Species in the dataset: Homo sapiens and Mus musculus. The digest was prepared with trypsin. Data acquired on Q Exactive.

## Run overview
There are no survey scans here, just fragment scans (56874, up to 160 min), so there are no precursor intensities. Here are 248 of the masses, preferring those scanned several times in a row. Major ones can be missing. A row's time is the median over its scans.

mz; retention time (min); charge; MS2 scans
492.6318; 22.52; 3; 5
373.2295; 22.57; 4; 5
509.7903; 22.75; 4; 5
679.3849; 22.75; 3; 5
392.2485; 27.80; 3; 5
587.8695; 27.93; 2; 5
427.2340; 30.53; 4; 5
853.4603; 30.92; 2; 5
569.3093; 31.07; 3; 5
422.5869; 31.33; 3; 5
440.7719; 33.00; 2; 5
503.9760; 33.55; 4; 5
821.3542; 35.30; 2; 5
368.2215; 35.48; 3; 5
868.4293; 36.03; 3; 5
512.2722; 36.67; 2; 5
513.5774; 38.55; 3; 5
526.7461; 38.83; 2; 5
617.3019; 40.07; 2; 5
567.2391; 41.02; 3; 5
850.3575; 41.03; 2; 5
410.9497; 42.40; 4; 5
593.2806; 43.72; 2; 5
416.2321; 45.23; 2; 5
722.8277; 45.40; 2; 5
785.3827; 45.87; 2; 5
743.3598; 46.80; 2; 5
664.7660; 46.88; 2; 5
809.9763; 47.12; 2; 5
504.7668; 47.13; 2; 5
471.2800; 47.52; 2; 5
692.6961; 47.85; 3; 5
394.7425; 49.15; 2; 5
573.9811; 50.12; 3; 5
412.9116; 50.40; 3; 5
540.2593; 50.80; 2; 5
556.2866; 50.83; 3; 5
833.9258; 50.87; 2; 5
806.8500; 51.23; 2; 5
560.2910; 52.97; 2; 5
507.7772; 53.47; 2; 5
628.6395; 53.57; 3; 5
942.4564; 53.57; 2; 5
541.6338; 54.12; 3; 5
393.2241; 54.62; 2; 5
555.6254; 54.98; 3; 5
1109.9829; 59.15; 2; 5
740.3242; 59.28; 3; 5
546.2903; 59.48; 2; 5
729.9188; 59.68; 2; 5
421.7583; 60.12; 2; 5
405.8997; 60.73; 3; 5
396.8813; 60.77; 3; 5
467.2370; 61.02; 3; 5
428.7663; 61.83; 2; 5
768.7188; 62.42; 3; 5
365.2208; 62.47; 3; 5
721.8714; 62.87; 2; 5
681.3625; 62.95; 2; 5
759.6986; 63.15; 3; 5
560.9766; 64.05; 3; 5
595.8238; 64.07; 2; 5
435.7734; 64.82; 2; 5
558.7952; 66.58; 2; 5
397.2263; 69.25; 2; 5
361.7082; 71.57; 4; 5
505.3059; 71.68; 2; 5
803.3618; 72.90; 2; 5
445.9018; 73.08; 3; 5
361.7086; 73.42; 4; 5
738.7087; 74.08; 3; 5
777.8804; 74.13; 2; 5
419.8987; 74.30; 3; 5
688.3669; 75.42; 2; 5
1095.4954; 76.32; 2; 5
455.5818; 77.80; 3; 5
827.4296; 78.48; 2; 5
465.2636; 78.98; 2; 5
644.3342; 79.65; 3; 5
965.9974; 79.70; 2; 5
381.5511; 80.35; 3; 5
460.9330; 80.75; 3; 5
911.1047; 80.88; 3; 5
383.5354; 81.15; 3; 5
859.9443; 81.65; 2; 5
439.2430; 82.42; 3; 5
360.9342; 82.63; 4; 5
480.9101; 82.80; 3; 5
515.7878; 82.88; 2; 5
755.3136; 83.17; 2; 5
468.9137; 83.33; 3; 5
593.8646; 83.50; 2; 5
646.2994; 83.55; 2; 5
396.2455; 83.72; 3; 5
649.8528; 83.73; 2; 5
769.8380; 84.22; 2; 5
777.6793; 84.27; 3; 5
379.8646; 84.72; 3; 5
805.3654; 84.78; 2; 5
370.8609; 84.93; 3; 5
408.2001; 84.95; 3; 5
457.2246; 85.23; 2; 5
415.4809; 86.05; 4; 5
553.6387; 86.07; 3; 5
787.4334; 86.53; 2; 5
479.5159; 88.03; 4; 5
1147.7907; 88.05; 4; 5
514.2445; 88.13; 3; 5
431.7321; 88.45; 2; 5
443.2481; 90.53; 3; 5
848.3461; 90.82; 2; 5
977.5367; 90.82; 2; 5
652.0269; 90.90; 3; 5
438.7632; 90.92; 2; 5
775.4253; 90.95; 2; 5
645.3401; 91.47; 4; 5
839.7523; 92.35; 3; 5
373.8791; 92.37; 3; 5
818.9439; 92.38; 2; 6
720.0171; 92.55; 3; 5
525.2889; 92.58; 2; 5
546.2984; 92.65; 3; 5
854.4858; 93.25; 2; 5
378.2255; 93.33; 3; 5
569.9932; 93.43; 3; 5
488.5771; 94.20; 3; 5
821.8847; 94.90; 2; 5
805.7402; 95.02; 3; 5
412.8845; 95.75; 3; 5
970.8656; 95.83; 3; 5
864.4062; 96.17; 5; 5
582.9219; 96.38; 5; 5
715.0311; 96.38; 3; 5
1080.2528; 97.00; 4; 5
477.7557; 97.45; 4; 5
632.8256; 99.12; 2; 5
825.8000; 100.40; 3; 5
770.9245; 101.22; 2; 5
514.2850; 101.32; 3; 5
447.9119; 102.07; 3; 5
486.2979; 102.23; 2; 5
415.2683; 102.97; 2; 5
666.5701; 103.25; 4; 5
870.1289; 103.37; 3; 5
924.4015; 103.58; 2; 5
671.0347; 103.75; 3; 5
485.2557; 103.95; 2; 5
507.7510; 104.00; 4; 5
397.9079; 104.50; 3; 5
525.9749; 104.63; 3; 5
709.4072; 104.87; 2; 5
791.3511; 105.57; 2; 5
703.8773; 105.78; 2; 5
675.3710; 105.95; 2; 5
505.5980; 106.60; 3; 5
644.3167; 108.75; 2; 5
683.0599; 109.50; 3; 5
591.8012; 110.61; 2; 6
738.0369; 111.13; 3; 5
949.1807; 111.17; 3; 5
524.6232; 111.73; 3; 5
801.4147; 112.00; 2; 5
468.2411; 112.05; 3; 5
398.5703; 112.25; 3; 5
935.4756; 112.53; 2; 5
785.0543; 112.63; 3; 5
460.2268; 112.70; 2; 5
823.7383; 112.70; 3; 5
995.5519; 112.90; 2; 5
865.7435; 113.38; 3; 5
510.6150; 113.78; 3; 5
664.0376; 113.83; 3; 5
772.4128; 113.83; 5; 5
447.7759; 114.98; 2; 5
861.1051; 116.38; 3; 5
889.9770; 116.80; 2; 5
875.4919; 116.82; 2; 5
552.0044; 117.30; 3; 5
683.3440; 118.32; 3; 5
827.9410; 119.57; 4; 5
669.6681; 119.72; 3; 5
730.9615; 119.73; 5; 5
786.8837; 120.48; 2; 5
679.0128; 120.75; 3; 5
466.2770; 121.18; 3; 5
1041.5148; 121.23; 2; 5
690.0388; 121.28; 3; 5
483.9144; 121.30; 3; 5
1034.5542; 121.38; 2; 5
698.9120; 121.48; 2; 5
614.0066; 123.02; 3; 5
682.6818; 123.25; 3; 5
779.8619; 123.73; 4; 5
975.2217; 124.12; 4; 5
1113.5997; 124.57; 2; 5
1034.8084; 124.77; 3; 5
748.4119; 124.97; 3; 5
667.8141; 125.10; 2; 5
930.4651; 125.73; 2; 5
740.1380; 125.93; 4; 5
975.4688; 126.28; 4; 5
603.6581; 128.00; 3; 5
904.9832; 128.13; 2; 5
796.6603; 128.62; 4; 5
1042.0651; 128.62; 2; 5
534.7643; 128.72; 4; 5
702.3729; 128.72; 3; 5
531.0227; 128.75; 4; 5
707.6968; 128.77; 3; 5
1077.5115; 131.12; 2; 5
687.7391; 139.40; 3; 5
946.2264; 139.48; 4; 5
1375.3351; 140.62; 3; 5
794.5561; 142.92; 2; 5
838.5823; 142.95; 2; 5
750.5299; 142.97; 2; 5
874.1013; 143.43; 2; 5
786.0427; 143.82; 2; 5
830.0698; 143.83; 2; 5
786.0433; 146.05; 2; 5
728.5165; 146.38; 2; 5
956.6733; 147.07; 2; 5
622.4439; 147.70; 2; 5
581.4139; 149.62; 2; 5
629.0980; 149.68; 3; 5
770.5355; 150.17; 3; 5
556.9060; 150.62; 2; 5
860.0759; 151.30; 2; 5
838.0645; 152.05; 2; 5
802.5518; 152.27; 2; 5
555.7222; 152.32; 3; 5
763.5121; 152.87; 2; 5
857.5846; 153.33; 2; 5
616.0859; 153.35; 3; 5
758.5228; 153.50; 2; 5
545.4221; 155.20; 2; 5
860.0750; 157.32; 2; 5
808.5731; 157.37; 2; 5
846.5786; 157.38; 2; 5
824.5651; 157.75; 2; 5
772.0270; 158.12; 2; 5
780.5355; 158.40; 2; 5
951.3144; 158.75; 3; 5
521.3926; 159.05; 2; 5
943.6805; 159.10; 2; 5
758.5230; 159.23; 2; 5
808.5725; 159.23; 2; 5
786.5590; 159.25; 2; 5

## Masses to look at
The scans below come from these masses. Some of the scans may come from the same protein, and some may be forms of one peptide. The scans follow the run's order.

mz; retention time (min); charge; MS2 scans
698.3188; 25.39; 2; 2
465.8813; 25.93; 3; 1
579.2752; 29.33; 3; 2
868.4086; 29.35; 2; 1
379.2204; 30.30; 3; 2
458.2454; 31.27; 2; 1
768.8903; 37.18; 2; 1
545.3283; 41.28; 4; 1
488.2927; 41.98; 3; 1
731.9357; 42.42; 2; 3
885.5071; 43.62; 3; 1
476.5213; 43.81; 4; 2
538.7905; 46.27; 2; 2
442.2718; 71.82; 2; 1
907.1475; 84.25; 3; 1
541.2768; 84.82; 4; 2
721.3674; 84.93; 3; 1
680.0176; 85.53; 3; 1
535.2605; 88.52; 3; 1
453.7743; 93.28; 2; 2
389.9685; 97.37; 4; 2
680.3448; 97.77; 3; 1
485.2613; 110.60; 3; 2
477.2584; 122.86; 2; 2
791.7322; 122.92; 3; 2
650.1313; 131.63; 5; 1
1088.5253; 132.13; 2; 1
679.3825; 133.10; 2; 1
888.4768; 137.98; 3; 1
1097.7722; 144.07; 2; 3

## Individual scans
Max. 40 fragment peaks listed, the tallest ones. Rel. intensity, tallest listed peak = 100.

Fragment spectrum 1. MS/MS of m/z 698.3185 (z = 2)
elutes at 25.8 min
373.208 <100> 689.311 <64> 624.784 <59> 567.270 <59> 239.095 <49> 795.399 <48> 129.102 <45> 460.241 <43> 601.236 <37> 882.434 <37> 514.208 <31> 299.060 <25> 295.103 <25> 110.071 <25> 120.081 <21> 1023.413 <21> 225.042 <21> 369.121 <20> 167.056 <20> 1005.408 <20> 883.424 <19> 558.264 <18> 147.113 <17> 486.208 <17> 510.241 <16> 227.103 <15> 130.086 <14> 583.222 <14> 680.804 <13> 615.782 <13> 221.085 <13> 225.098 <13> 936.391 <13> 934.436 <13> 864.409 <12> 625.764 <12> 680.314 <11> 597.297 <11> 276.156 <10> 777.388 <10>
Assignment: FN(deam)GGHSPTHSPEK (confident)
Source protein: CD2-associated protein (CD2AP, Q9Y5K6)
Fragment assignments:
m/z 110.071: immonium H
m/z 120.081: immonium F
m/z 129.102: y1-H2O
m/z 130.086: y1-NH3
m/z 147.113: y1
m/z 225.098: internal HS
m/z 227.103: internal PE
m/z 276.156: y2
m/z 373.208: y3
m/z 460.241: y4
m/z 486.208: a5
m/z 514.208: b5
m/z 558.264: y11-H2O++
m/z 567.270: y11++
m/z 583.222: b6-H2O
m/z 597.297: y5
m/z 601.236: b6
m/z 615.782: y12-H2O++
m/z 624.784: y12++
m/z 689.311: prec-H2O++
m/z 777.388: y7-H2O
m/z 795.399: y7
m/z 882.434: y8
m/z 936.391: b9
m/z 1005.408: b10-H2O

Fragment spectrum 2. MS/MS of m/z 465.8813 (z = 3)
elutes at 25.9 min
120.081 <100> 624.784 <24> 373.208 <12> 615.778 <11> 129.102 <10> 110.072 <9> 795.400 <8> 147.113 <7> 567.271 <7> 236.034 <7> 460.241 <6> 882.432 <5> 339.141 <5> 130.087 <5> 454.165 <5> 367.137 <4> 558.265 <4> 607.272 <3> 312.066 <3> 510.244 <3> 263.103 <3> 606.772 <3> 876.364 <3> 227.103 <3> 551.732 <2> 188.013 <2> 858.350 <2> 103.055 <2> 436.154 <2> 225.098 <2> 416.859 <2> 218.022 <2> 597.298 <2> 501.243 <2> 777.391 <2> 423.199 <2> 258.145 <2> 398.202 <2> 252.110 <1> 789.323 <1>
The same neutral mass as scan 1, at another charge and at about the same time. The peaks in common include scan 1's y1, y3, y4, y5, y7, y8, y11++ and y12++.
Assignment: FN(deam)GGHSPTHSPEK (confident)
Source protein: CD2-associated protein (CD2AP, Q9Y5K6)
Fragment assignments:
m/z 110.072: immonium H
m/z 120.081: immonium F
m/z 129.102: y1-H2O
m/z 130.087: y1-NH3
m/z 147.113: y1
m/z 225.098: internal HS
m/z 227.103: internal PE
m/z 252.110: internal GGH
m/z 258.145: y2-H2O
m/z 263.103: b2
m/z 339.141: internal GGHS
m/z 367.137: internal N(deam)GGH
m/z 373.208: y3
m/z 398.202: y7++
m/z 416.859: y12+++
m/z 423.199: internal HSPT
m/z 460.241: y4
m/z 501.243: y9-H2O++
m/z 510.244: y9++
m/z 558.265: y11-H2O++
m/z 567.271: y11++
m/z 597.298: y5
m/z 615.778: y12-H2O++
m/z 624.784: y12++
m/z 777.391: y7-H2O
m/z 795.400: y7
m/z 882.432: y8

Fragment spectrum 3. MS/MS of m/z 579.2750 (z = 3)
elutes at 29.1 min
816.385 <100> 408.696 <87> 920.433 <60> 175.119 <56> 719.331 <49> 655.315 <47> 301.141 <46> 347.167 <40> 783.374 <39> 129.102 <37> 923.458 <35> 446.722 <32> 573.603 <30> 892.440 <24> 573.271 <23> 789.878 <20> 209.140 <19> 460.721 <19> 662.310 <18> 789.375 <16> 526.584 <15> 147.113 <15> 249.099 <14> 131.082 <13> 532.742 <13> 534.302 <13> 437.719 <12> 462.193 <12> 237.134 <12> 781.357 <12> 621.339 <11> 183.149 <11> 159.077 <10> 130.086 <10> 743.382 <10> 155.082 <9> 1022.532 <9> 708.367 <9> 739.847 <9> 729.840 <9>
Assignment: GTPARGDQHPGSIDGDR (confident)
Source protein: Non-receptor tyrosine-protein kinase TNK1 (TNK1, Q13470)
Fragment assignments:
m/z 131.082: a2
m/z 155.082: internal PG
m/z 159.077: b2
m/z 175.119: y1
m/z 347.167: y3
m/z 408.696: y8++
m/z 460.721: b9++
m/z 462.193: y4
m/z 526.584: y15+++
m/z 532.742: y10-NH3++
m/z 573.271: prec-H2O+++
m/z 573.603: prec-NH3+++
m/z 655.315: b7
m/z 662.310: y6
m/z 719.331: y7
m/z 781.357: b16++
m/z 783.374: b8
m/z 789.375: y15++
m/z 789.878: y15++ M+1
m/z 816.385: y8
m/z 892.440: a9
m/z 920.433: b9

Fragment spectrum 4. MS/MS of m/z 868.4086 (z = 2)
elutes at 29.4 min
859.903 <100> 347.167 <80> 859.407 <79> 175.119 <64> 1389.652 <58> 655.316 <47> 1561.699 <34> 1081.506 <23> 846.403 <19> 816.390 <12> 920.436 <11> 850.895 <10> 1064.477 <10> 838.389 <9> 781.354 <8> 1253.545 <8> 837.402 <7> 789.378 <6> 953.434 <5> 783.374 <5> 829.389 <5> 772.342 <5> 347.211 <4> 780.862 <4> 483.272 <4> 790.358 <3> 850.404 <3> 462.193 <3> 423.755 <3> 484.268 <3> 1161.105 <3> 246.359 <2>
The same neutral mass as scan 3, at another charge and at about the same time. Shared peaks include that scan's b8, b9, b16++, y1, y3, y4, y8 and y15++.
Assignment: GTPARGDQHPGSIDGDR (confident)
Source protein: Non-receptor tyrosine-protein kinase TNK1 (TNK1, Q13470)
Fragment assignments:
m/z 175.119: y1
m/z 347.167: y3
m/z 462.193: y4
m/z 483.272: b5
m/z 655.316: b7
m/z 772.342: b16-H2O++
m/z 780.862: y15-NH3++
m/z 781.354: b16++
m/z 783.374: b8
m/z 789.378: y15++
m/z 816.390: y8
m/z 859.407: prec-H2O++
m/z 859.903: prec-NH3++
m/z 920.436: b9
m/z 953.434: y9
m/z 1064.477: y10-NH3
m/z 1081.506: y10
m/z 1253.545: y12
m/z 1389.652: b14
m/z 1561.699: b16

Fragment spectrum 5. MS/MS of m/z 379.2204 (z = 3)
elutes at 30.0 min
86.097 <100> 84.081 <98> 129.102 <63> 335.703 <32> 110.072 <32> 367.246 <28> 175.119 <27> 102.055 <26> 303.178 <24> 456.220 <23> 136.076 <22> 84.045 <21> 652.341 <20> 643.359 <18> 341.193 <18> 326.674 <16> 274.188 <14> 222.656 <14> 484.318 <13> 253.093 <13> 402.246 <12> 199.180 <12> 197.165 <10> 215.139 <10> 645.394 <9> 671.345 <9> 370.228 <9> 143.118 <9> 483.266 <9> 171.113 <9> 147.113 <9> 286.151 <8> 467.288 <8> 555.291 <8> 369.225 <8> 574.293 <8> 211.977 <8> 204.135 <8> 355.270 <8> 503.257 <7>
Assignment: KLLEPVDHGK (confident)
Source protein: Probable ATP-dependent RNA helicase DDX46 (DDX46, Q7L014)
Fragment assignments:
m/z 84.045: immonium E-H2O
m/z 84.081: immonium K-NH3
m/z 86.097: immonium L/I
m/z 102.055: immonium E
m/z 110.072: immonium H
m/z 129.102: y1-H2O
m/z 147.113: y1
m/z 204.135: y2
m/z 326.674: y6++
m/z 341.193: y3
m/z 355.270: b3
m/z 456.220: y4
m/z 467.288: b4-NH3
m/z 484.318: b4
m/z 555.291: y5
m/z 652.341: y6

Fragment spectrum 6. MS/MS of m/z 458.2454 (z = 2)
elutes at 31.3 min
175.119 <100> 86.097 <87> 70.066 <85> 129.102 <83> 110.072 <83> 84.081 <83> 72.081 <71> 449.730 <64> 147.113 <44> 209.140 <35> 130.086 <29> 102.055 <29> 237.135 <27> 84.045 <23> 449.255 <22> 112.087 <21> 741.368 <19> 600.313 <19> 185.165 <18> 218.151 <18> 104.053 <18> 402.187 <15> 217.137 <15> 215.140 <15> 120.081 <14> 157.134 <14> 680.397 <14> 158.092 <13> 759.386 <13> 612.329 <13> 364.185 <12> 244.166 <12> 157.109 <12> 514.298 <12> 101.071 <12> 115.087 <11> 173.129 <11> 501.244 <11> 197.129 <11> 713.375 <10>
Assignment: RNMPLER (confident)
Source protein: Non-receptor tyrosine-protein kinase TNK1 (TNK1, Q13470)
Fragment assignments:
m/z 70.066: immonium P
m/z 84.045: immonium E-H2O
m/z 86.097: immonium L/I
m/z 102.055: immonium E
m/z 104.053: immonium M
m/z 112.087: immonium R-NH3
m/z 157.109: y1-H2O
m/z 158.092: y1-NH3
m/z 175.119: y1
m/z 402.187: b3
m/z 449.730: prec-NH3++
m/z 514.298: y4
m/z 612.329: b5
m/z 713.375: a6
m/z 741.368: b6
m/z 759.386: y6

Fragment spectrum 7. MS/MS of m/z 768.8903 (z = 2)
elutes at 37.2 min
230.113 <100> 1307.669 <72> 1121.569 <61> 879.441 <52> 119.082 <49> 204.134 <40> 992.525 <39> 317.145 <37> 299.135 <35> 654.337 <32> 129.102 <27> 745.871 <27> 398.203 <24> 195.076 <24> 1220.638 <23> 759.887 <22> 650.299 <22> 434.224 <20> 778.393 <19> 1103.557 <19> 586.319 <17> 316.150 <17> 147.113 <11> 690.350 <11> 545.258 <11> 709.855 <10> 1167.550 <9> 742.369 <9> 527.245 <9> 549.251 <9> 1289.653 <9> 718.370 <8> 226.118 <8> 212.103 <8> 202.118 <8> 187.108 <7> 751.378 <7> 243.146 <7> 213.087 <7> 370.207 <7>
Assignment: TQSVEITKTDTEGK (confident)
Source protein: CD2-associated protein (CD2AP, Q9Y5K6)
Fragment assignments:
m/z 129.102: y1-H2O
m/z 147.113: y1
m/z 187.108: y2-NH3
m/z 202.118: a2
m/z 204.134: y2
m/z 212.103: b2-H2O
m/z 213.087: b2-NH3
m/z 230.113: b2
m/z 299.135: b3-H2O
m/z 316.150: y3-NH3
m/z 317.145: b3
m/z 398.203: b4-H2O
m/z 434.224: y4
m/z 527.245: b5-H2O
m/z 545.258: b5
m/z 549.251: y5
m/z 650.299: y6
m/z 654.337: y12++
m/z 709.855: y13-NH3++
m/z 718.370: y13++
m/z 742.369: b7-NH3
m/z 759.887: prec-H2O++
m/z 778.393: y7
m/z 879.441: y8
m/z 992.525: y9
m/z 1103.557: b10
m/z 1121.569: y10
m/z 1220.638: y11
m/z 1289.653: y12-H2O
m/z 1307.669: y12

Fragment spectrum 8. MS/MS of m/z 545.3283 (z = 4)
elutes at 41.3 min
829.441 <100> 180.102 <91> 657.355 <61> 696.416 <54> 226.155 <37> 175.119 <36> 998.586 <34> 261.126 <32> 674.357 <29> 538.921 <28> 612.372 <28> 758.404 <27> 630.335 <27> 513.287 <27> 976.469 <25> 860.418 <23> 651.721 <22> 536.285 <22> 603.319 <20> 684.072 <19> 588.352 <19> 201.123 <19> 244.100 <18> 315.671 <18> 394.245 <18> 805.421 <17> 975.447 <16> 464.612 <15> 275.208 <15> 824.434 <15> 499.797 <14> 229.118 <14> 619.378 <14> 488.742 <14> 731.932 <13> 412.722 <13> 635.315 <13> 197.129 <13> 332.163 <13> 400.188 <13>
Assignment: KPPPPAKAPAPKPELIAAEKK (probable)
Source protein: CD2-associated protein (CD2AP, Q9Y5K6)
Fragment assignments:
m/z 226.155: b2
m/z 275.208: y2
m/z 394.245: b8++
m/z 464.612: y13+++
m/z 499.797: y9++
m/z 588.352: b6
m/z 612.372: y11++
m/z 651.721: y19+++
m/z 684.072: y20+++
m/z 696.416: y13++
m/z 731.932: y14++
m/z 998.586: y9
Another precursor seems to contribute: LDGEASINNR/2 at m/z 544.77, with y1 175.119, b2 229.118, y5 603.319, y6 674.357, y8 860.418, y9 975.447

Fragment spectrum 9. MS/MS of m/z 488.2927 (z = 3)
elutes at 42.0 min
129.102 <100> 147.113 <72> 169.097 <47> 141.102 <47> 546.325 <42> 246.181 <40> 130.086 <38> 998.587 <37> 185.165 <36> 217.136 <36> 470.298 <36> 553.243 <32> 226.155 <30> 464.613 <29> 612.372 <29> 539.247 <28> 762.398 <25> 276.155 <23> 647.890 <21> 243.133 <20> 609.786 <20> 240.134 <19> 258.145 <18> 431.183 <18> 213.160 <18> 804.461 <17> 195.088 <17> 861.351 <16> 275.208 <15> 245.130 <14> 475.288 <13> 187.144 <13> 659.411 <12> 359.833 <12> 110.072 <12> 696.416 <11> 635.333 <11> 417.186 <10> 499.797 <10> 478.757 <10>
Relative to scan 8, this peptide measures about 715.43 Da lighter. Recurring here: scan 8's y2, y9, y9++, y11++, y13++ and y13+++.
Assignment: APAPKPELIAAEKK (confident)
Source protein: CD2-associated protein (CD2AP, Q9Y5K6)
Fragment assignments:
m/z 129.102: y1-H2O
m/z 130.086: y1-NH3
m/z 141.102: a2
m/z 147.113: y1
m/z 169.097: b2
m/z 226.155: internal PK
m/z 240.134: b3
m/z 243.133: internal EL
m/z 258.145: internal EK
m/z 275.208: y2
m/z 464.613: y13+++
m/z 475.288: y4
m/z 499.797: y9++
m/z 546.325: y5
m/z 612.372: y11++
m/z 647.890: y12++
m/z 659.411: y6
m/z 696.416: y13++
m/z 804.461: b8
m/z 998.587: y9

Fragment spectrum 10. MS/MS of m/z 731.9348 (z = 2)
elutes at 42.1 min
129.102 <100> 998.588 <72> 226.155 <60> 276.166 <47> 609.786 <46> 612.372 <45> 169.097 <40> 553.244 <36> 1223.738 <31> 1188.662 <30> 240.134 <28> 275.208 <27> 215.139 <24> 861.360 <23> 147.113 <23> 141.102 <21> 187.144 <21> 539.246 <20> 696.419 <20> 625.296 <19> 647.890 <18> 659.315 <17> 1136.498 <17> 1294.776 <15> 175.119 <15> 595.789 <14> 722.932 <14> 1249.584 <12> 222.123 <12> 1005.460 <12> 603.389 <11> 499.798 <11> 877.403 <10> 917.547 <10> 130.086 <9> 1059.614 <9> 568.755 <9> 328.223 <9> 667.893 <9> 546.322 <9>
Same neutral mass as scan 9, in a different charge state and at about the same time. Recurring here: scan 9's y1, y2, y5, y9, y9++, y11++, y12++ and y13++.
Assignment: APAPKPELIAAEKK (confident)
Source protein: CD2-associated protein (CD2AP, Q9Y5K6)
Fragment assignments:
m/z 129.102: y1-H2O
m/z 130.086: y1-NH3
m/z 141.102: a2
m/z 147.113: y1
m/z 169.097: b2
m/z 222.123: b3-H2O
m/z 226.155: internal PK
m/z 240.134: b3
m/z 275.208: y2
m/z 499.798: y9++
m/z 546.322: y5
m/z 612.372: y11++
m/z 647.890: y12++
m/z 696.419: y13++
m/z 722.932: prec-H2O++
m/z 917.547: b9
m/z 998.588: y9
m/z 1059.614: b11
m/z 1188.662: b12
m/z 1223.738: y11
m/z 1294.776: y12

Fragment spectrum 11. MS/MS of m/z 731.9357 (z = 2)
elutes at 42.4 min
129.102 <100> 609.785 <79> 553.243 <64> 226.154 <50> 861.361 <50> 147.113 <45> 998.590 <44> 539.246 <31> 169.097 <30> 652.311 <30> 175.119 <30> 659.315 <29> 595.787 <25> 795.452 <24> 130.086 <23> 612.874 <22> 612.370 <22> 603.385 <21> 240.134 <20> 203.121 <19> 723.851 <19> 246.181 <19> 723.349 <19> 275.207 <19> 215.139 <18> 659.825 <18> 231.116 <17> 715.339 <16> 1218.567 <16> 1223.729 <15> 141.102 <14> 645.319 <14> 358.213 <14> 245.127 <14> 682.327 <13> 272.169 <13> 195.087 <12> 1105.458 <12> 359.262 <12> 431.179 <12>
Same neutral mass as scan 9, in a different charge state and at about the same time. Shared peaks include scan 9's b2, b3, y1, y2, y9 and y11++.
Assignment: APAPKPELIAAEKK (probable)
Source protein: CD2-associated protein (CD2AP, Q9Y5K6)
Fragment assignments:
m/z 129.102: y1-H2O
m/z 130.086: y1-NH3
m/z 141.102: a2
m/z 147.113: y1
m/z 169.097: b2
m/z 240.134: b3
m/z 275.207: y2
m/z 612.370: y11++
m/z 612.874: y11++ M+1
m/z 998.590: y9
m/z 1223.729: y11

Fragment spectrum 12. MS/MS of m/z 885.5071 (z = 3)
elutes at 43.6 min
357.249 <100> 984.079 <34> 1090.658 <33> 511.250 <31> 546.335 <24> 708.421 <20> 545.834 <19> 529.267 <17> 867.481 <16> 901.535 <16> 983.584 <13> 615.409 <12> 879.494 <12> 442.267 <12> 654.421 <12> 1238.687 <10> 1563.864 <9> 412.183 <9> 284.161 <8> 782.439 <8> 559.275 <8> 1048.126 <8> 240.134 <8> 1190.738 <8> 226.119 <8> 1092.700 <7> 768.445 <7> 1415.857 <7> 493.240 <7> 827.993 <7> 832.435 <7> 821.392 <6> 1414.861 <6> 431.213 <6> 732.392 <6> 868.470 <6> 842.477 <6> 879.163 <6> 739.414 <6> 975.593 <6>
Assignment: STLEQKPSKPAAPQ(deam)VPPKKPTPPTK picked at isotope +1 (probable)
Source protein: CD2-associated protein (CD2AP, Q9Y5K6)
Fragment assignments:
m/z 240.134: internal PAA
m/z 284.161: b3-H2O
m/z 431.213: b4
m/z 442.267: y4
m/z 545.834: y10++
m/z 546.335: y10++ M+1
m/z 559.275: b5
m/z 708.421: y13++
m/z 782.439: b15++
m/z 827.993: y16++
m/z 879.163: prec-H2O+++
m/z 879.494: prec-NH3+++
m/z 975.593: y9-H2O
m/z 984.079: y19++
m/z 1048.126: y20++
m/z 1090.658: y10
m/z 1238.687: b12
m/z 1415.857: y13
m/z 1563.864: b15

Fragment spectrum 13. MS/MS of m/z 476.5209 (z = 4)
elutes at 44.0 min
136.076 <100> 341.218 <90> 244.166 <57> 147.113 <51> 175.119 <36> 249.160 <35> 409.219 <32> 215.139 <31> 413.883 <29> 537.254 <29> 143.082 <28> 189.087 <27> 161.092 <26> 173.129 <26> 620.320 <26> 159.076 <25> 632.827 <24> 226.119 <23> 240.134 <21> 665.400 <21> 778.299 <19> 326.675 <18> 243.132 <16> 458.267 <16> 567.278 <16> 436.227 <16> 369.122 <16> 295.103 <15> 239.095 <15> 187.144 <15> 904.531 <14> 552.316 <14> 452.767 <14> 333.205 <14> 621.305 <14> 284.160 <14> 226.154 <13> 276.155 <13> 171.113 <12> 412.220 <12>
Assignment: STLEQKPSKPAAPQVPPK (probable)
Source protein: CD2-associated protein (CD2AP, Q9Y5K6)
Fragment assignments:
m/z 147.113: y1
m/z 161.092: a2
m/z 171.113: y3++
m/z 189.087: b2
m/z 226.154: y2-H2O
m/z 240.134: internal PAA
m/z 244.166: y2
m/z 284.160: b3-H2O
m/z 333.205: y6++
m/z 341.218: y3
m/z 436.227: b8++
m/z 452.767: y9++
m/z 552.316: internal PSKPAA
m/z 665.400: y6
m/z 904.531: y9

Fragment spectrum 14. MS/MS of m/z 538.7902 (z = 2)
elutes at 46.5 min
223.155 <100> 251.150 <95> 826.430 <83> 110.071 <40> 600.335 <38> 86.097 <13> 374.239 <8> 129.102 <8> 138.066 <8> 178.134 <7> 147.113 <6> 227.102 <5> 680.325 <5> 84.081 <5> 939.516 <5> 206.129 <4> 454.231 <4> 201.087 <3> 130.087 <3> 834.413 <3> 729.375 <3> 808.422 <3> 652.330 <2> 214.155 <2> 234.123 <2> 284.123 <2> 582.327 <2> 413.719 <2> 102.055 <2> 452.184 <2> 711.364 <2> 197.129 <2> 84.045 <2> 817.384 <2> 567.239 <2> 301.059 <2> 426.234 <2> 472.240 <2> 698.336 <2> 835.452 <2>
Assignment: HLPEPEGGLK (confident)
Source protein: Non-receptor tyrosine-protein kinase TNK1 (TNK1, Q13470)
Fragment assignments:
m/z 84.045: immonium E-H2O
m/z 84.081: immonium K-NH3
m/z 86.097: immonium L/I
m/z 102.055: immonium E
m/z 110.071: immonium H
m/z 129.102: y1-H2O
m/z 130.087: y1-NH3
m/z 147.113: y1
m/z 223.155: a2
m/z 227.102: internal PE
m/z 251.150: b2
m/z 284.123: internal PEG
m/z 374.239: y4
m/z 413.719: y8++
m/z 454.231: internal PEGGL
m/z 567.239: internal PEPEGG
m/z 582.327: y6-H2O
m/z 600.335: y6
m/z 711.364: y7-H2O
m/z 729.375: y7
m/z 808.422: y8-H2O
m/z 817.384: b8
m/z 826.430: y8
m/z 939.516: y9

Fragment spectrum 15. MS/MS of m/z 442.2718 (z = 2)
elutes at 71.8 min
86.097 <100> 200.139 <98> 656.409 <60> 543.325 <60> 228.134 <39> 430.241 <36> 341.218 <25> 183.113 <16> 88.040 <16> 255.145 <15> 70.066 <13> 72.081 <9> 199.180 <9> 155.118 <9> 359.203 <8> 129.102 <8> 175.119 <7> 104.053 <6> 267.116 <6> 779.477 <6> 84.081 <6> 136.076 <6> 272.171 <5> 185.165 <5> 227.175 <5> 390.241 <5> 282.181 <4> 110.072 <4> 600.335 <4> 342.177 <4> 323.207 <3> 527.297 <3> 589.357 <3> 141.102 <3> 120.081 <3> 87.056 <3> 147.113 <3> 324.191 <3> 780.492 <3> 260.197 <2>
Assignment: NLLLASPR (confident)
Source protein: Non-receptor tyrosine-protein kinase TNK1 (TNK1, Q13470)
Fragment assignments:
m/z 70.066: immonium P
m/z 86.097: immonium L/I
m/z 87.056: a1
m/z 175.119: y1
m/z 199.180: internal LL-CO
m/z 200.139: a2
m/z 227.175: internal LL
m/z 228.134: b2
m/z 255.145: y2-NH3
m/z 272.171: y2
m/z 323.207: b3-H2O
m/z 324.191: b3-NH3
m/z 341.218: b3
m/z 342.177: y3-NH3
m/z 359.203: y3
m/z 430.241: y4
m/z 543.325: y5
m/z 656.409: y6

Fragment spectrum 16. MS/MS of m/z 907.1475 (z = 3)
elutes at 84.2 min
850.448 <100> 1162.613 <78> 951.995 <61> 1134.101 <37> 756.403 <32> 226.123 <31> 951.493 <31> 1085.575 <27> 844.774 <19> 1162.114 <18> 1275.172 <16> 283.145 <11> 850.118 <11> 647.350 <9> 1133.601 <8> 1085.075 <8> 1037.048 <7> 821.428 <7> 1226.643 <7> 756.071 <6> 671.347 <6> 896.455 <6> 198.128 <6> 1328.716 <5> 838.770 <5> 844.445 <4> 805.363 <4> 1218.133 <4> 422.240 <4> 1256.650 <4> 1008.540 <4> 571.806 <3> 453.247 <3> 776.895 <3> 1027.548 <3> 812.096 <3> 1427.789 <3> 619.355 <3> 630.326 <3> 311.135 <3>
Assignment: no reliable match

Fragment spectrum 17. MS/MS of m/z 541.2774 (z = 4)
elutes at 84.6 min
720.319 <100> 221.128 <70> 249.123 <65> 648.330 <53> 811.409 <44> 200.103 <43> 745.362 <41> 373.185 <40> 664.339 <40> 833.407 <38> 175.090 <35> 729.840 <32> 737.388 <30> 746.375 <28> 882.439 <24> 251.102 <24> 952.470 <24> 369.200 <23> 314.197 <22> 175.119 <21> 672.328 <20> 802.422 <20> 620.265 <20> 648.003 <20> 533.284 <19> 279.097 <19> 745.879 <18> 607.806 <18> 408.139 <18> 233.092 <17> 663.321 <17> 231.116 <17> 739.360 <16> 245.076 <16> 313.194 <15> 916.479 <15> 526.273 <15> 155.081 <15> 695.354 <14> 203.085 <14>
Assignment: MAQEVLTHLKEHPDAWTR (confident)
Source protein: Exportin-1 (XPO1, O14980)
Fragment assignments:
m/z 175.090: a2
m/z 175.119: y1
m/z 203.085: b2
m/z 373.185: y6++
m/z 533.284: y4
m/z 663.321: b17+++
m/z 695.354: y11++
m/z 745.362: y6
m/z 745.879: y12++
m/z 746.375: y12++ M+1
m/z 802.422: y13++
m/z 916.479: y15++

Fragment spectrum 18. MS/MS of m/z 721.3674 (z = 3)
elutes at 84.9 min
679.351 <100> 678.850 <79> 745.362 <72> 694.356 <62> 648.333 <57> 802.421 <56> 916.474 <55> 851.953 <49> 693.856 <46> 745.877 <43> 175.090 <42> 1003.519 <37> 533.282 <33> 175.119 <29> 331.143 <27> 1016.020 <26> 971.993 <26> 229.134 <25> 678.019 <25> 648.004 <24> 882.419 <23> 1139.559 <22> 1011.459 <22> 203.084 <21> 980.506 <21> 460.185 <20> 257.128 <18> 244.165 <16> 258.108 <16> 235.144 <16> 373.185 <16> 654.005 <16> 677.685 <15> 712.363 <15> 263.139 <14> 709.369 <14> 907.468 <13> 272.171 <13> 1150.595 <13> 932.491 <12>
Same neutral mass as scan 17, in a different charge state and at about the same time. The peaks in common include scan 17's b2, y1, y4, y6, y6++, y12++, y13++ and y15++.
Assignment: MAQEVLTHLKEHPDAWTR (confident)
Source protein: Exportin-1 (XPO1, O14980)
Fragment assignments:
m/z 175.090: a2
m/z 175.119: y1
m/z 203.084: b2
m/z 258.108: internal QE
m/z 331.143: b3
m/z 373.185: y6++
m/z 460.185: b4
m/z 533.282: y4
m/z 654.005: y16+++
m/z 677.685: y17+++
m/z 678.019: y17+++ M+1
m/z 709.369: b12++
m/z 745.362: y6
m/z 745.877: y12++
m/z 802.421: y13++
m/z 851.953: y14++
m/z 882.419: y7
m/z 907.468: y15-H2O++
m/z 916.474: y15++
m/z 971.993: y16-NH3++
m/z 980.506: y16++
m/z 1011.459: y8
m/z 1016.020: y17++
m/z 1139.559: y9

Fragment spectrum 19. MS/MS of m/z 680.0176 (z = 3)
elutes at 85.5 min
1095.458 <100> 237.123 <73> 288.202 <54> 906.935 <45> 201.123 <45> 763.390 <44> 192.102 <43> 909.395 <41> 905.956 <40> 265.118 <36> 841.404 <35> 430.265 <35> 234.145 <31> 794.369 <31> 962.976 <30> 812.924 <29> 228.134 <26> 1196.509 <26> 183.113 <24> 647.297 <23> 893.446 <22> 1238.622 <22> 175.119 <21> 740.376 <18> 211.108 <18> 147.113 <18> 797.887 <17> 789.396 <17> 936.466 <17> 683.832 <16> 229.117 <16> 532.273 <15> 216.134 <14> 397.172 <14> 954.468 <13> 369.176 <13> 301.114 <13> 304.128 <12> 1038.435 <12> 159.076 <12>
Assignment: INGEVSSISSKFETEPVSK (confident)
Source protein: CD2-associated protein (CD2AP, Q9Y5K6)
Fragment assignments:
m/z 147.113: y1
m/z 211.108: b2-NH3
m/z 216.134: y2-H2O
m/z 228.134: b2
m/z 234.145: y2
m/z 301.114: internal NGE
m/z 397.172: b4-NH3
m/z 430.265: y4
m/z 763.390: y14++
m/z 789.396: y7
m/z 812.924: y15++
m/z 905.956: y17++
m/z 936.466: y8
m/z 954.468: y18-NH3++
m/z 962.976: y18++
m/z 1238.622: y11
Another precursor seems to contribute: YTGEDFDEDLR/2 at m/z 680.29, with y1 175.119, b2 265.118, y2 288.202, y4 532.273, y5 647.297, y6 794.369, y7 909.395, y8 1038.435, y9 1095.458, y10 1196.509

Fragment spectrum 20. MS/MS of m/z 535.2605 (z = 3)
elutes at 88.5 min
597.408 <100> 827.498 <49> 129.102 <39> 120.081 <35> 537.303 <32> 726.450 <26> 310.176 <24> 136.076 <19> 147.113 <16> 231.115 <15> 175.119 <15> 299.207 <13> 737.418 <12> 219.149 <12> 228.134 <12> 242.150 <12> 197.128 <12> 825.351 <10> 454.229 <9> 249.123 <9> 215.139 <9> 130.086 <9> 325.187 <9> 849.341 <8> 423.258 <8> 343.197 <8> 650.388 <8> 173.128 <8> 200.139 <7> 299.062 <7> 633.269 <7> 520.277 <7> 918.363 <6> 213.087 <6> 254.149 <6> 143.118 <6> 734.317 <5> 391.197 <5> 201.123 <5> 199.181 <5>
Assignment: EFMKDTDSINLYK (confident)
Source protein: Exportin-1 (XPO1, O14980)
Fragment assignments:
m/z 120.081: immonium F
m/z 129.102: y1-H2O
m/z 130.086: y1-NH3
m/z 136.076: immonium Y
m/z 147.113: y1
m/z 249.123: a2
m/z 310.176: y2
m/z 391.197: internal NLY
m/z 423.258: y3
m/z 520.277: y4-NH3
m/z 537.303: y4
m/z 633.269: b5-H2O
m/z 650.388: y5
m/z 734.317: b6-H2O
m/z 737.418: y6
m/z 849.341: b7-H2O
Another precursor seems to contribute: AGLTEPVLIR/2 at m/z 534.82, with y1 175.119, b3 242.150, b4 343.197, y5 597.408, y6 726.450, y7 827.498

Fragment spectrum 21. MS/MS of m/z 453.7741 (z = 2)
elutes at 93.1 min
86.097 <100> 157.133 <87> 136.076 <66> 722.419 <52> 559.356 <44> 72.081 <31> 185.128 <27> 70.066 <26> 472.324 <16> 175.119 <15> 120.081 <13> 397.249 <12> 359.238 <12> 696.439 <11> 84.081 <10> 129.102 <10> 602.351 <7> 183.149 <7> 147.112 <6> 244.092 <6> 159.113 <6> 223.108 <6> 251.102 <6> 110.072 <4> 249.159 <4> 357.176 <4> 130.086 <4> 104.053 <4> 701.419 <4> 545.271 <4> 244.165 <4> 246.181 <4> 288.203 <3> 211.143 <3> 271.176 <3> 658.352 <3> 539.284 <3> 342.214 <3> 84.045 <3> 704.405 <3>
Assignment: ALYSLALR (confident)
Source protein: Non-receptor tyrosine-protein kinase TNK1 (TNK1, Q13470)
Fragment assignments:
m/z 86.097: immonium L/I
m/z 136.076: immonium Y
m/z 157.133: a2
m/z 175.119: y1
m/z 185.128: b2
m/z 223.108: internal YS-CO
m/z 251.102: internal YS
m/z 271.176: y2-NH3
m/z 288.203: y2
m/z 342.214: y3-NH3
m/z 359.238: y3
m/z 472.324: y4
m/z 559.356: y5
m/z 704.405: y6-H2O
m/z 722.419: y6
Another precursor seems to contribute: FKDPGLVDQLVK/3 at m/z 453.59, with y1 147.112, y2 246.181, b5 545.271, y5 602.351, b6 658.352, y6 701.419

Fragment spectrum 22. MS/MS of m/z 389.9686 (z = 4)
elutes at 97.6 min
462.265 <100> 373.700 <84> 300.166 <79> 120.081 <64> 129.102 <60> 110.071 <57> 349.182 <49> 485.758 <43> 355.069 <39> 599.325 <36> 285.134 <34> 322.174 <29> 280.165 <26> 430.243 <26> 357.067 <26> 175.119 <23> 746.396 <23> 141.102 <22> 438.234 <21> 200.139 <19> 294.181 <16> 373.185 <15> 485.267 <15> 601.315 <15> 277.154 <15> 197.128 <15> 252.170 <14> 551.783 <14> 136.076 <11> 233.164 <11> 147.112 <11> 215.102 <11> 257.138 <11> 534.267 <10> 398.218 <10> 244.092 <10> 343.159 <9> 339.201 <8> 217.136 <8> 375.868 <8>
Assignment: NLKVDQLFHLSSR (confident)
Source protein: Non-receptor tyrosine-protein kinase TNK1 (TNK1, Q13470)
Fragment assignments:
m/z 110.071: immonium H
m/z 120.081: immonium F
m/z 175.119: y1
m/z 200.139: a2
m/z 215.102: internal VD
m/z 244.092: internal DQ
m/z 257.138: internal FH-CO
m/z 277.154: b5-NH3++
m/z 285.134: internal FH
m/z 300.166: y5++
m/z 339.201: b3-NH3
m/z 343.159: internal VDQ
m/z 349.182: y3
m/z 373.700: y6++
m/z 398.218: internal LFH
m/z 430.243: y7++
m/z 462.265: y4
m/z 485.267: y8-H2O++
m/z 485.758: y8-NH3++
m/z 551.783: y9++
m/z 599.325: y5
m/z 601.315: y10++
m/z 746.396: y6

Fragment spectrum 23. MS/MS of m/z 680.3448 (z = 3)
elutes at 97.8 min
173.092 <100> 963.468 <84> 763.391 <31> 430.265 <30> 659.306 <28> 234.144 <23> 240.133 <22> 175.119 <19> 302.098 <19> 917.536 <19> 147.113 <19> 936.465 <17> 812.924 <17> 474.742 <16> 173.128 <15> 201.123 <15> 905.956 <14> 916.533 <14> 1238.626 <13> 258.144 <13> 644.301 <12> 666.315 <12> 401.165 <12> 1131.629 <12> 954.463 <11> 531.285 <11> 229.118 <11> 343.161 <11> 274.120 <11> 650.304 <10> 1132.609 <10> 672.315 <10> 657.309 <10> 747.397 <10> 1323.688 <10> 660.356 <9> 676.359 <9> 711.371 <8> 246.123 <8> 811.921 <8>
Against scan 19, this peptide measures about 0.98 Da heavier. Recurring here: that scan's y1, y2, y4, y8, y11, y14++, y15++ and y17++. Moved by the same mass, divided by the ion's charge: that scan's b2 to 229.118, y18++ to 963.468.
Assignment: IN(deam)GEVSSISSKFETEPVSK (confident)
Source protein: CD2-associated protein (CD2AP, Q9Y5K6)
Fragment assignments:
m/z 147.113: y1
m/z 201.123: a2
m/z 229.118: b2
m/z 234.144: y2
m/z 258.144: a3
m/z 302.098: internal N(deam)GE
m/z 401.165: internal N(deam)GEV
m/z 430.265: y4
m/z 660.356: y6
m/z 676.359: y12++
m/z 763.391: y14++
m/z 812.924: y15++
m/z 905.956: y17++
m/z 936.465: y8
m/z 954.463: y18-H2O++
m/z 963.468: y18++
m/z 1238.626: y11

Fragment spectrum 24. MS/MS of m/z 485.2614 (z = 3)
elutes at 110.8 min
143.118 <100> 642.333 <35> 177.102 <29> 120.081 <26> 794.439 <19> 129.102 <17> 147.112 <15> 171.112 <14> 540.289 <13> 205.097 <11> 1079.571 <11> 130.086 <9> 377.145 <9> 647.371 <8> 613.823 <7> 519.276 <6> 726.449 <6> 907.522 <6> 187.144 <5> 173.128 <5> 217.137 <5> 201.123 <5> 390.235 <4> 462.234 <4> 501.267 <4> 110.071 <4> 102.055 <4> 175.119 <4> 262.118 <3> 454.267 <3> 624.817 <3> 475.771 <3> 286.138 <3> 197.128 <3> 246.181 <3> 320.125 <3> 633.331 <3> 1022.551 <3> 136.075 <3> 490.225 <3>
Assignment: GIGFGDIFKEGSVK (confident)
Source protein: CD2-associated protein (CD2AP, Q9Y5K6)
Fragment assignments:
m/z 102.055: immonium E
m/z 120.081: immonium F
m/z 129.102: y1-H2O
m/z 130.086: y1-NH3
m/z 143.118: a2
m/z 147.112: y1
m/z 171.112: b2
m/z 177.102: internal GF-CO
m/z 205.097: internal GF
m/z 246.181: y2
m/z 262.118: internal GFG
m/z 286.138: internal GDI
m/z 320.125: internal FGD
m/z 377.145: internal GFGD
m/z 390.235: y4
m/z 454.267: y8++
m/z 462.234: internal FKEG
m/z 501.267: y5-H2O
m/z 519.276: y5
m/z 540.289: y10++
m/z 613.823: y11++
m/z 633.331: y12-H2O++
m/z 642.333: y12++
m/z 647.371: y6
m/z 794.439: y7
m/z 907.522: y8
m/z 1022.551: y9
m/z 1079.571: y10

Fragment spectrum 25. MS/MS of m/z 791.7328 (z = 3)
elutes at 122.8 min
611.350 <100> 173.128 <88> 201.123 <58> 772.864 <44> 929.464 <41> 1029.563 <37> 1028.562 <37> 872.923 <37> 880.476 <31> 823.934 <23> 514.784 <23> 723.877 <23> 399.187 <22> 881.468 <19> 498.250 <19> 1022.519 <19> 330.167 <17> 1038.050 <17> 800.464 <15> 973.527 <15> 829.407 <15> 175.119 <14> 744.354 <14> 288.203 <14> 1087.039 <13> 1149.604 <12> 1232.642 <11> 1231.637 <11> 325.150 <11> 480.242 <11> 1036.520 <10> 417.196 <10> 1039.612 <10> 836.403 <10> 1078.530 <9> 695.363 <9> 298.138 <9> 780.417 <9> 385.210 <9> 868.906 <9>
Assignment: SLESVLSLGPRPTGGGSS(ph)PPEIR (likely); else SLESVLSLGPRPTGGGS(ph)SPPEIR (unlikely)
Source protein: Non-receptor tyrosine-protein kinase TNK1 (TNK1, Q13470)
Fragment assignments under the best match:
m/z 173.128: a2
m/z 175.119: y1
m/z 201.123: b2
m/z 288.203: y2
m/z 330.167: b3
m/z 399.187: b4-H2O
m/z 417.196: b4
m/z 611.350: y5
m/z 695.363: y14-H3PO4++
m/z 723.877: y15-H3PO4++
m/z 744.354: y14++
m/z 772.864: y15++
m/z 780.417: y16-H3PO4++
m/z 823.934: y17-H3PO4++
m/z 829.407: y16++
m/z 872.923: y17++
m/z 880.476: y18-H3PO4++
m/z 881.468: b19-H3PO4++
m/z 929.464: y18++
m/z 973.527: y20-H3PO4++
m/z 1022.519: y20++
m/z 1038.050: y21-H3PO4++
m/z 1078.530: y21-NH3++
m/z 1087.039: y21++

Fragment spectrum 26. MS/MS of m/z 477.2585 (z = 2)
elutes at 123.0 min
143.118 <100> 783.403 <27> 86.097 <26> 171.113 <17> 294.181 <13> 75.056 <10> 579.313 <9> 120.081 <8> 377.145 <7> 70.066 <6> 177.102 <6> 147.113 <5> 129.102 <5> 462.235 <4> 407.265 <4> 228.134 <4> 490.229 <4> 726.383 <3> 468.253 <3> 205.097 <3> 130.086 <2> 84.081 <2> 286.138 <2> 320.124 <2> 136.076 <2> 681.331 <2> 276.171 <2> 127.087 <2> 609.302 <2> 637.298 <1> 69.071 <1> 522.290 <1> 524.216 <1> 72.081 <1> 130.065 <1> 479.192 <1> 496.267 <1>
Compared with scan 24, this peptide measures about 500.26 Da lighter. Shared peaks include scan 24's b2 and y1. Shifted by that mass: that scan's y7 to 294.181 (y2 here), y8 to 407.265 (y3 here), y9 to 522.290 (y4 here), y10 to 579.313 (y5 here).
Assignment: GIGFGDIFK (confident)
Source protein: CD2-associated protein (CD2AP, Q9Y5K6)
Fragment assignments:
m/z 84.081: immonium K-NH3
m/z 86.097: immonium L/I
m/z 120.081: immonium F
m/z 129.102: y1-H2O
m/z 130.086: y1-NH3
m/z 143.118: a2
m/z 147.113: y1
m/z 171.113: b2
m/z 177.102: internal GF-CO
m/z 205.097: internal GF
m/z 228.134: b3
m/z 276.171: y2-H2O
m/z 286.138: internal GDI
m/z 294.181: y2
m/z 320.124: internal FGD
m/z 377.145: internal GFGD
m/z 407.265: y3
m/z 468.253: prec-H2O++
m/z 522.290: y4
m/z 579.313: y5
m/z 726.383: y6
m/z 783.403: y7

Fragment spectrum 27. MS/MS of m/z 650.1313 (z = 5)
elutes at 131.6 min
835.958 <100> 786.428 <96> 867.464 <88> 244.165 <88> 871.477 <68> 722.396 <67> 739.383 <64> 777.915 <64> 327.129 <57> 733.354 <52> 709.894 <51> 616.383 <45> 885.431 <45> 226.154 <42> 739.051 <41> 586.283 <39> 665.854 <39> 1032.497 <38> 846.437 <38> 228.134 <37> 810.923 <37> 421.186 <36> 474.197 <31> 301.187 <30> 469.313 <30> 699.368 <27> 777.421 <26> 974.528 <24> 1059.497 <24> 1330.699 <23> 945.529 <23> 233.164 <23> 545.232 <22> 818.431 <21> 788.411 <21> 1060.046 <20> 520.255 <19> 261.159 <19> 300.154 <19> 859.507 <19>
Assignment: GELN(deam)GKEGVFPDNFAVQINELDKDFPKPK (likely)
Source protein: CD2-associated protein (CD2AP, Q9Y5K6), if the peptide is right
Fragment assignments:
m/z 226.154: y2-H2O
m/z 228.134: internal VQ
m/z 244.165: y2
m/z 300.154: b3
m/z 327.129: internal PDN
m/z 469.313: y4
m/z 474.197: internal FPDN
m/z 545.232: internal PDNFA
m/z 616.383: y5
m/z 665.854: y11++
m/z 722.396: y12++
m/z 739.051: y19+++
m/z 739.383: y19+++ M+1
m/z 777.421: y13-H2O++
m/z 777.915: y13-NH3++
m/z 786.428: y13++
m/z 835.958: y14++
m/z 859.507: y7
m/z 871.477: y15++
m/z 885.431: b9
m/z 974.528: y8
m/z 1032.497: b10
m/z 1330.699: y11

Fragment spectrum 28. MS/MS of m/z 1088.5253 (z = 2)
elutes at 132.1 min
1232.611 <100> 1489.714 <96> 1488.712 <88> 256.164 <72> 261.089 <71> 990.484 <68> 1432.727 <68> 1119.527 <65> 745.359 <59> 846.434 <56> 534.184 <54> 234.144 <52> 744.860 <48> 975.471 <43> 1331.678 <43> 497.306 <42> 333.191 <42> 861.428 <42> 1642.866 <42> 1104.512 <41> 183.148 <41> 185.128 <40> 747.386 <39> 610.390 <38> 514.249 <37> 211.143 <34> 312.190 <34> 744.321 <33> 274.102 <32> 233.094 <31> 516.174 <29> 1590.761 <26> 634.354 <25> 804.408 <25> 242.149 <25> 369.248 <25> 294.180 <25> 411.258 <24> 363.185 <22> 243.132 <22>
Assignment: METGDPITVIEGSPDSTIWK (confident)
Source protein: a variant or close relative of Non-receptor tyrosine-protein kinase TNK1 (TNK1, Q13470)
Fragment assignments:
m/z 183.148: internal PI-CO
m/z 211.143: internal PI
m/z 233.094: a2
m/z 243.132: internal IE
m/z 261.089: b2
m/z 274.102: internal TGD
m/z 294.180: internal PIT-H2O
m/z 312.190: internal PIT
m/z 333.191: y2
m/z 411.258: internal PITV
m/z 514.249: internal PDSTI
m/z 516.174: b5-H2O
m/z 534.184: b5
m/z 634.354: y5
m/z 744.321: b7
m/z 846.434: y7
m/z 990.484: y9
m/z 1119.527: y10
m/z 1232.611: y11
m/z 1331.678: y12
m/z 1432.727: y13
m/z 1642.866: y15

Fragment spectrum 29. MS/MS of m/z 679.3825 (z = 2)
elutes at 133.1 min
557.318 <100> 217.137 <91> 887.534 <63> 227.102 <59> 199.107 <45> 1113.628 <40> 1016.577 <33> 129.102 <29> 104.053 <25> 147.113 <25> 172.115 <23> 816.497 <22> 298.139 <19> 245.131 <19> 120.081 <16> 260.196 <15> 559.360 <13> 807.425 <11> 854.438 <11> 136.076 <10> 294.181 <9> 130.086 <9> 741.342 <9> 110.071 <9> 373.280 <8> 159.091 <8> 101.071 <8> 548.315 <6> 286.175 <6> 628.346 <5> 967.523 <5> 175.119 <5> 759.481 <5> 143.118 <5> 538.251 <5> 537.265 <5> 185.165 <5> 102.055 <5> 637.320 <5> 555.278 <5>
Assignment: MLPEAGSLWLLK (confident)
Source protein: Non-receptor tyrosine-protein kinase TNK1 (TNK1, Q13470)
Fragment assignments:
m/z 102.055: immonium E
m/z 104.053: immonium M
m/z 129.102: y1-H2O
m/z 130.086: y1-NH3
m/z 147.113: y1
m/z 159.091: immonium W
m/z 199.107: internal PE-CO
m/z 217.137: a2
m/z 227.102: internal PE
m/z 245.131: b2
m/z 260.196: y2
m/z 298.139: internal PEA
m/z 373.280: y3
m/z 548.315: y10-H2O++
m/z 555.278: internal PEAGSL
m/z 557.318: y10++
m/z 559.360: y4
m/z 759.481: y6
m/z 816.497: y7
m/z 887.534: y8
m/z 1016.577: y9
m/z 1113.628: y10

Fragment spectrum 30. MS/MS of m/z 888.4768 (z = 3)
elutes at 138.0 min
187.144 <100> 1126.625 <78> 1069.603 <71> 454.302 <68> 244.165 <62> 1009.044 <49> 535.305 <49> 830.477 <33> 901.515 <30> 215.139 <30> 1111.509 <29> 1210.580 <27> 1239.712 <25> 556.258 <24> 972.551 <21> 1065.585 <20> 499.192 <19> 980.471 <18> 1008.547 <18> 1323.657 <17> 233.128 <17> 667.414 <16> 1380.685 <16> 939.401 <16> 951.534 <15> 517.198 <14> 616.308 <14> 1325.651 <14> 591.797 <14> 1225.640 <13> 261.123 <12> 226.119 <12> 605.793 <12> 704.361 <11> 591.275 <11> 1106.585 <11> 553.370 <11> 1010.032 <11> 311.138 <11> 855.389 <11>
Assignment: TIPYSDKLFEMVLGPAAYNVPLPK (confident)
Source protein: MICOS complex subunit MIC60 (IMMT, Q16891)
Fragment assignments:
m/z 187.144: a2
m/z 215.139: b2
m/z 226.119: internal GPA
m/z 233.128: internal PY-CO
m/z 244.165: y2
m/z 261.123: internal PY
m/z 454.302: y4
m/z 535.305: y10++
m/z 553.370: y5
m/z 591.275: internal PYSDK
m/z 616.308: internal PAAYNV
m/z 667.414: y6
m/z 704.361: internal PYSDKL
m/z 830.477: y7
m/z 901.515: y8
m/z 972.551: y9
m/z 1069.603: y10
m/z 1126.625: y11
m/z 1239.712: y12
m/z 1325.651: b11

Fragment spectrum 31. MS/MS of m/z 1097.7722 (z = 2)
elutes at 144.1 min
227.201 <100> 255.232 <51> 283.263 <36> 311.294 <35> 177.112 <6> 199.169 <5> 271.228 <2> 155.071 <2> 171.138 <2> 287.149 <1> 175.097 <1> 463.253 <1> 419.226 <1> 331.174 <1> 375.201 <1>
Assignment: no peptide assigned

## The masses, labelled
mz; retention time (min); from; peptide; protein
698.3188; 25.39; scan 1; FN(deam)GGHSPTHSPEK; CD2AP
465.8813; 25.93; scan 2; FN(deam)GGHSPTHSPEK; CD2AP
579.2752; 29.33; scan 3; GTPARGDQHPGSIDGDR; TNK1
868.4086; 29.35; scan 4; GTPARGDQHPGSIDGDR; TNK1
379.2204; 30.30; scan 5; KLLEPVDHGK; DDX46
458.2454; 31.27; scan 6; RNMPLER; TNK1
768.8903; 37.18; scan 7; TQSVEITKTDTEGK; CD2AP
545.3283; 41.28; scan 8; KPPPPAKAPAPKPELIAAEKK; CD2AP
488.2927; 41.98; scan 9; APAPKPELIAAEKK; CD2AP
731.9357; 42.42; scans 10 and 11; APAPKPELIAAEKK; CD2AP
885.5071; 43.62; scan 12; STLEQKPSKPAAPQ(deam)VPPKKPTPPTK picked at isotope +1; CD2AP
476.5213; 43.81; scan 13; STLEQKPSKPAAPQVPPK; CD2AP
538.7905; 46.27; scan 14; HLPEPEGGLK; TNK1
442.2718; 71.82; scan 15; NLLLASPR; TNK1
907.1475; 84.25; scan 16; unknown; -
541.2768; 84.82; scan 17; MAQEVLTHLKEHPDAWTR; XPO1
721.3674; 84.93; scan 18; MAQEVLTHLKEHPDAWTR; XPO1
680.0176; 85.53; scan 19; INGEVSSISSKFETEPVSK; CD2AP
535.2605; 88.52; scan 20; EFMKDTDSINLYK; XPO1
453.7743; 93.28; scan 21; ALYSLALR; TNK1
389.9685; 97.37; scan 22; NLKVDQLFHLSSR; TNK1
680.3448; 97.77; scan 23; IN(deam)GEVSSISSKFETEPVSK; CD2AP
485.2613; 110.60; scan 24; GIGFGDIFKEGSVK; CD2AP
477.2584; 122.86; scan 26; GIGFGDIFK; CD2AP
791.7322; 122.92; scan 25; SLESVLSLGPRPTGGGSS(ph)PPEIR (site uncertain); TNK1
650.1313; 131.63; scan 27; GELN(deam)GKEGVFPDNFAVQINELDKDFPKPK (uncertain); CD2AP, if the peptide is right
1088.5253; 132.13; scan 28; METGDPITVIEGSPDSTIWK; a variant or close relative of TNK1
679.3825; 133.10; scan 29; MLPEAGSLWLLK; TNK1
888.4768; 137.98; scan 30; TIPYSDKLFEMVLGPAAYNVPLPK; IMMT
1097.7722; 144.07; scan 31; unknown; -

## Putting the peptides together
- Scans 1, 2, 7, 8, 9, 10, 11, 12, 13, 19, 23, 24 and 26: 9 peptides of CD2-associated protein (CD2AP, Q9Y5K6). These scans cover residues 213-226, 254-267, 340-360, 373-397, 426-444 and 505-517 of its 639 residues. Scan 27 may belong here too.
- Scans 3, 4, 6, 14, 15, 21, 22, 25, 28 and 29: 9 peptides of Non-receptor tyrosine-protein kinase TNK1 (TNK1, Q13470) or of its close relatives.
- Scans 17, 18 and 20: 2 peptides of Exportin-1 (XPO1, O14980). These scans cover residues 45-62 and 443-455 of its 1071 residues.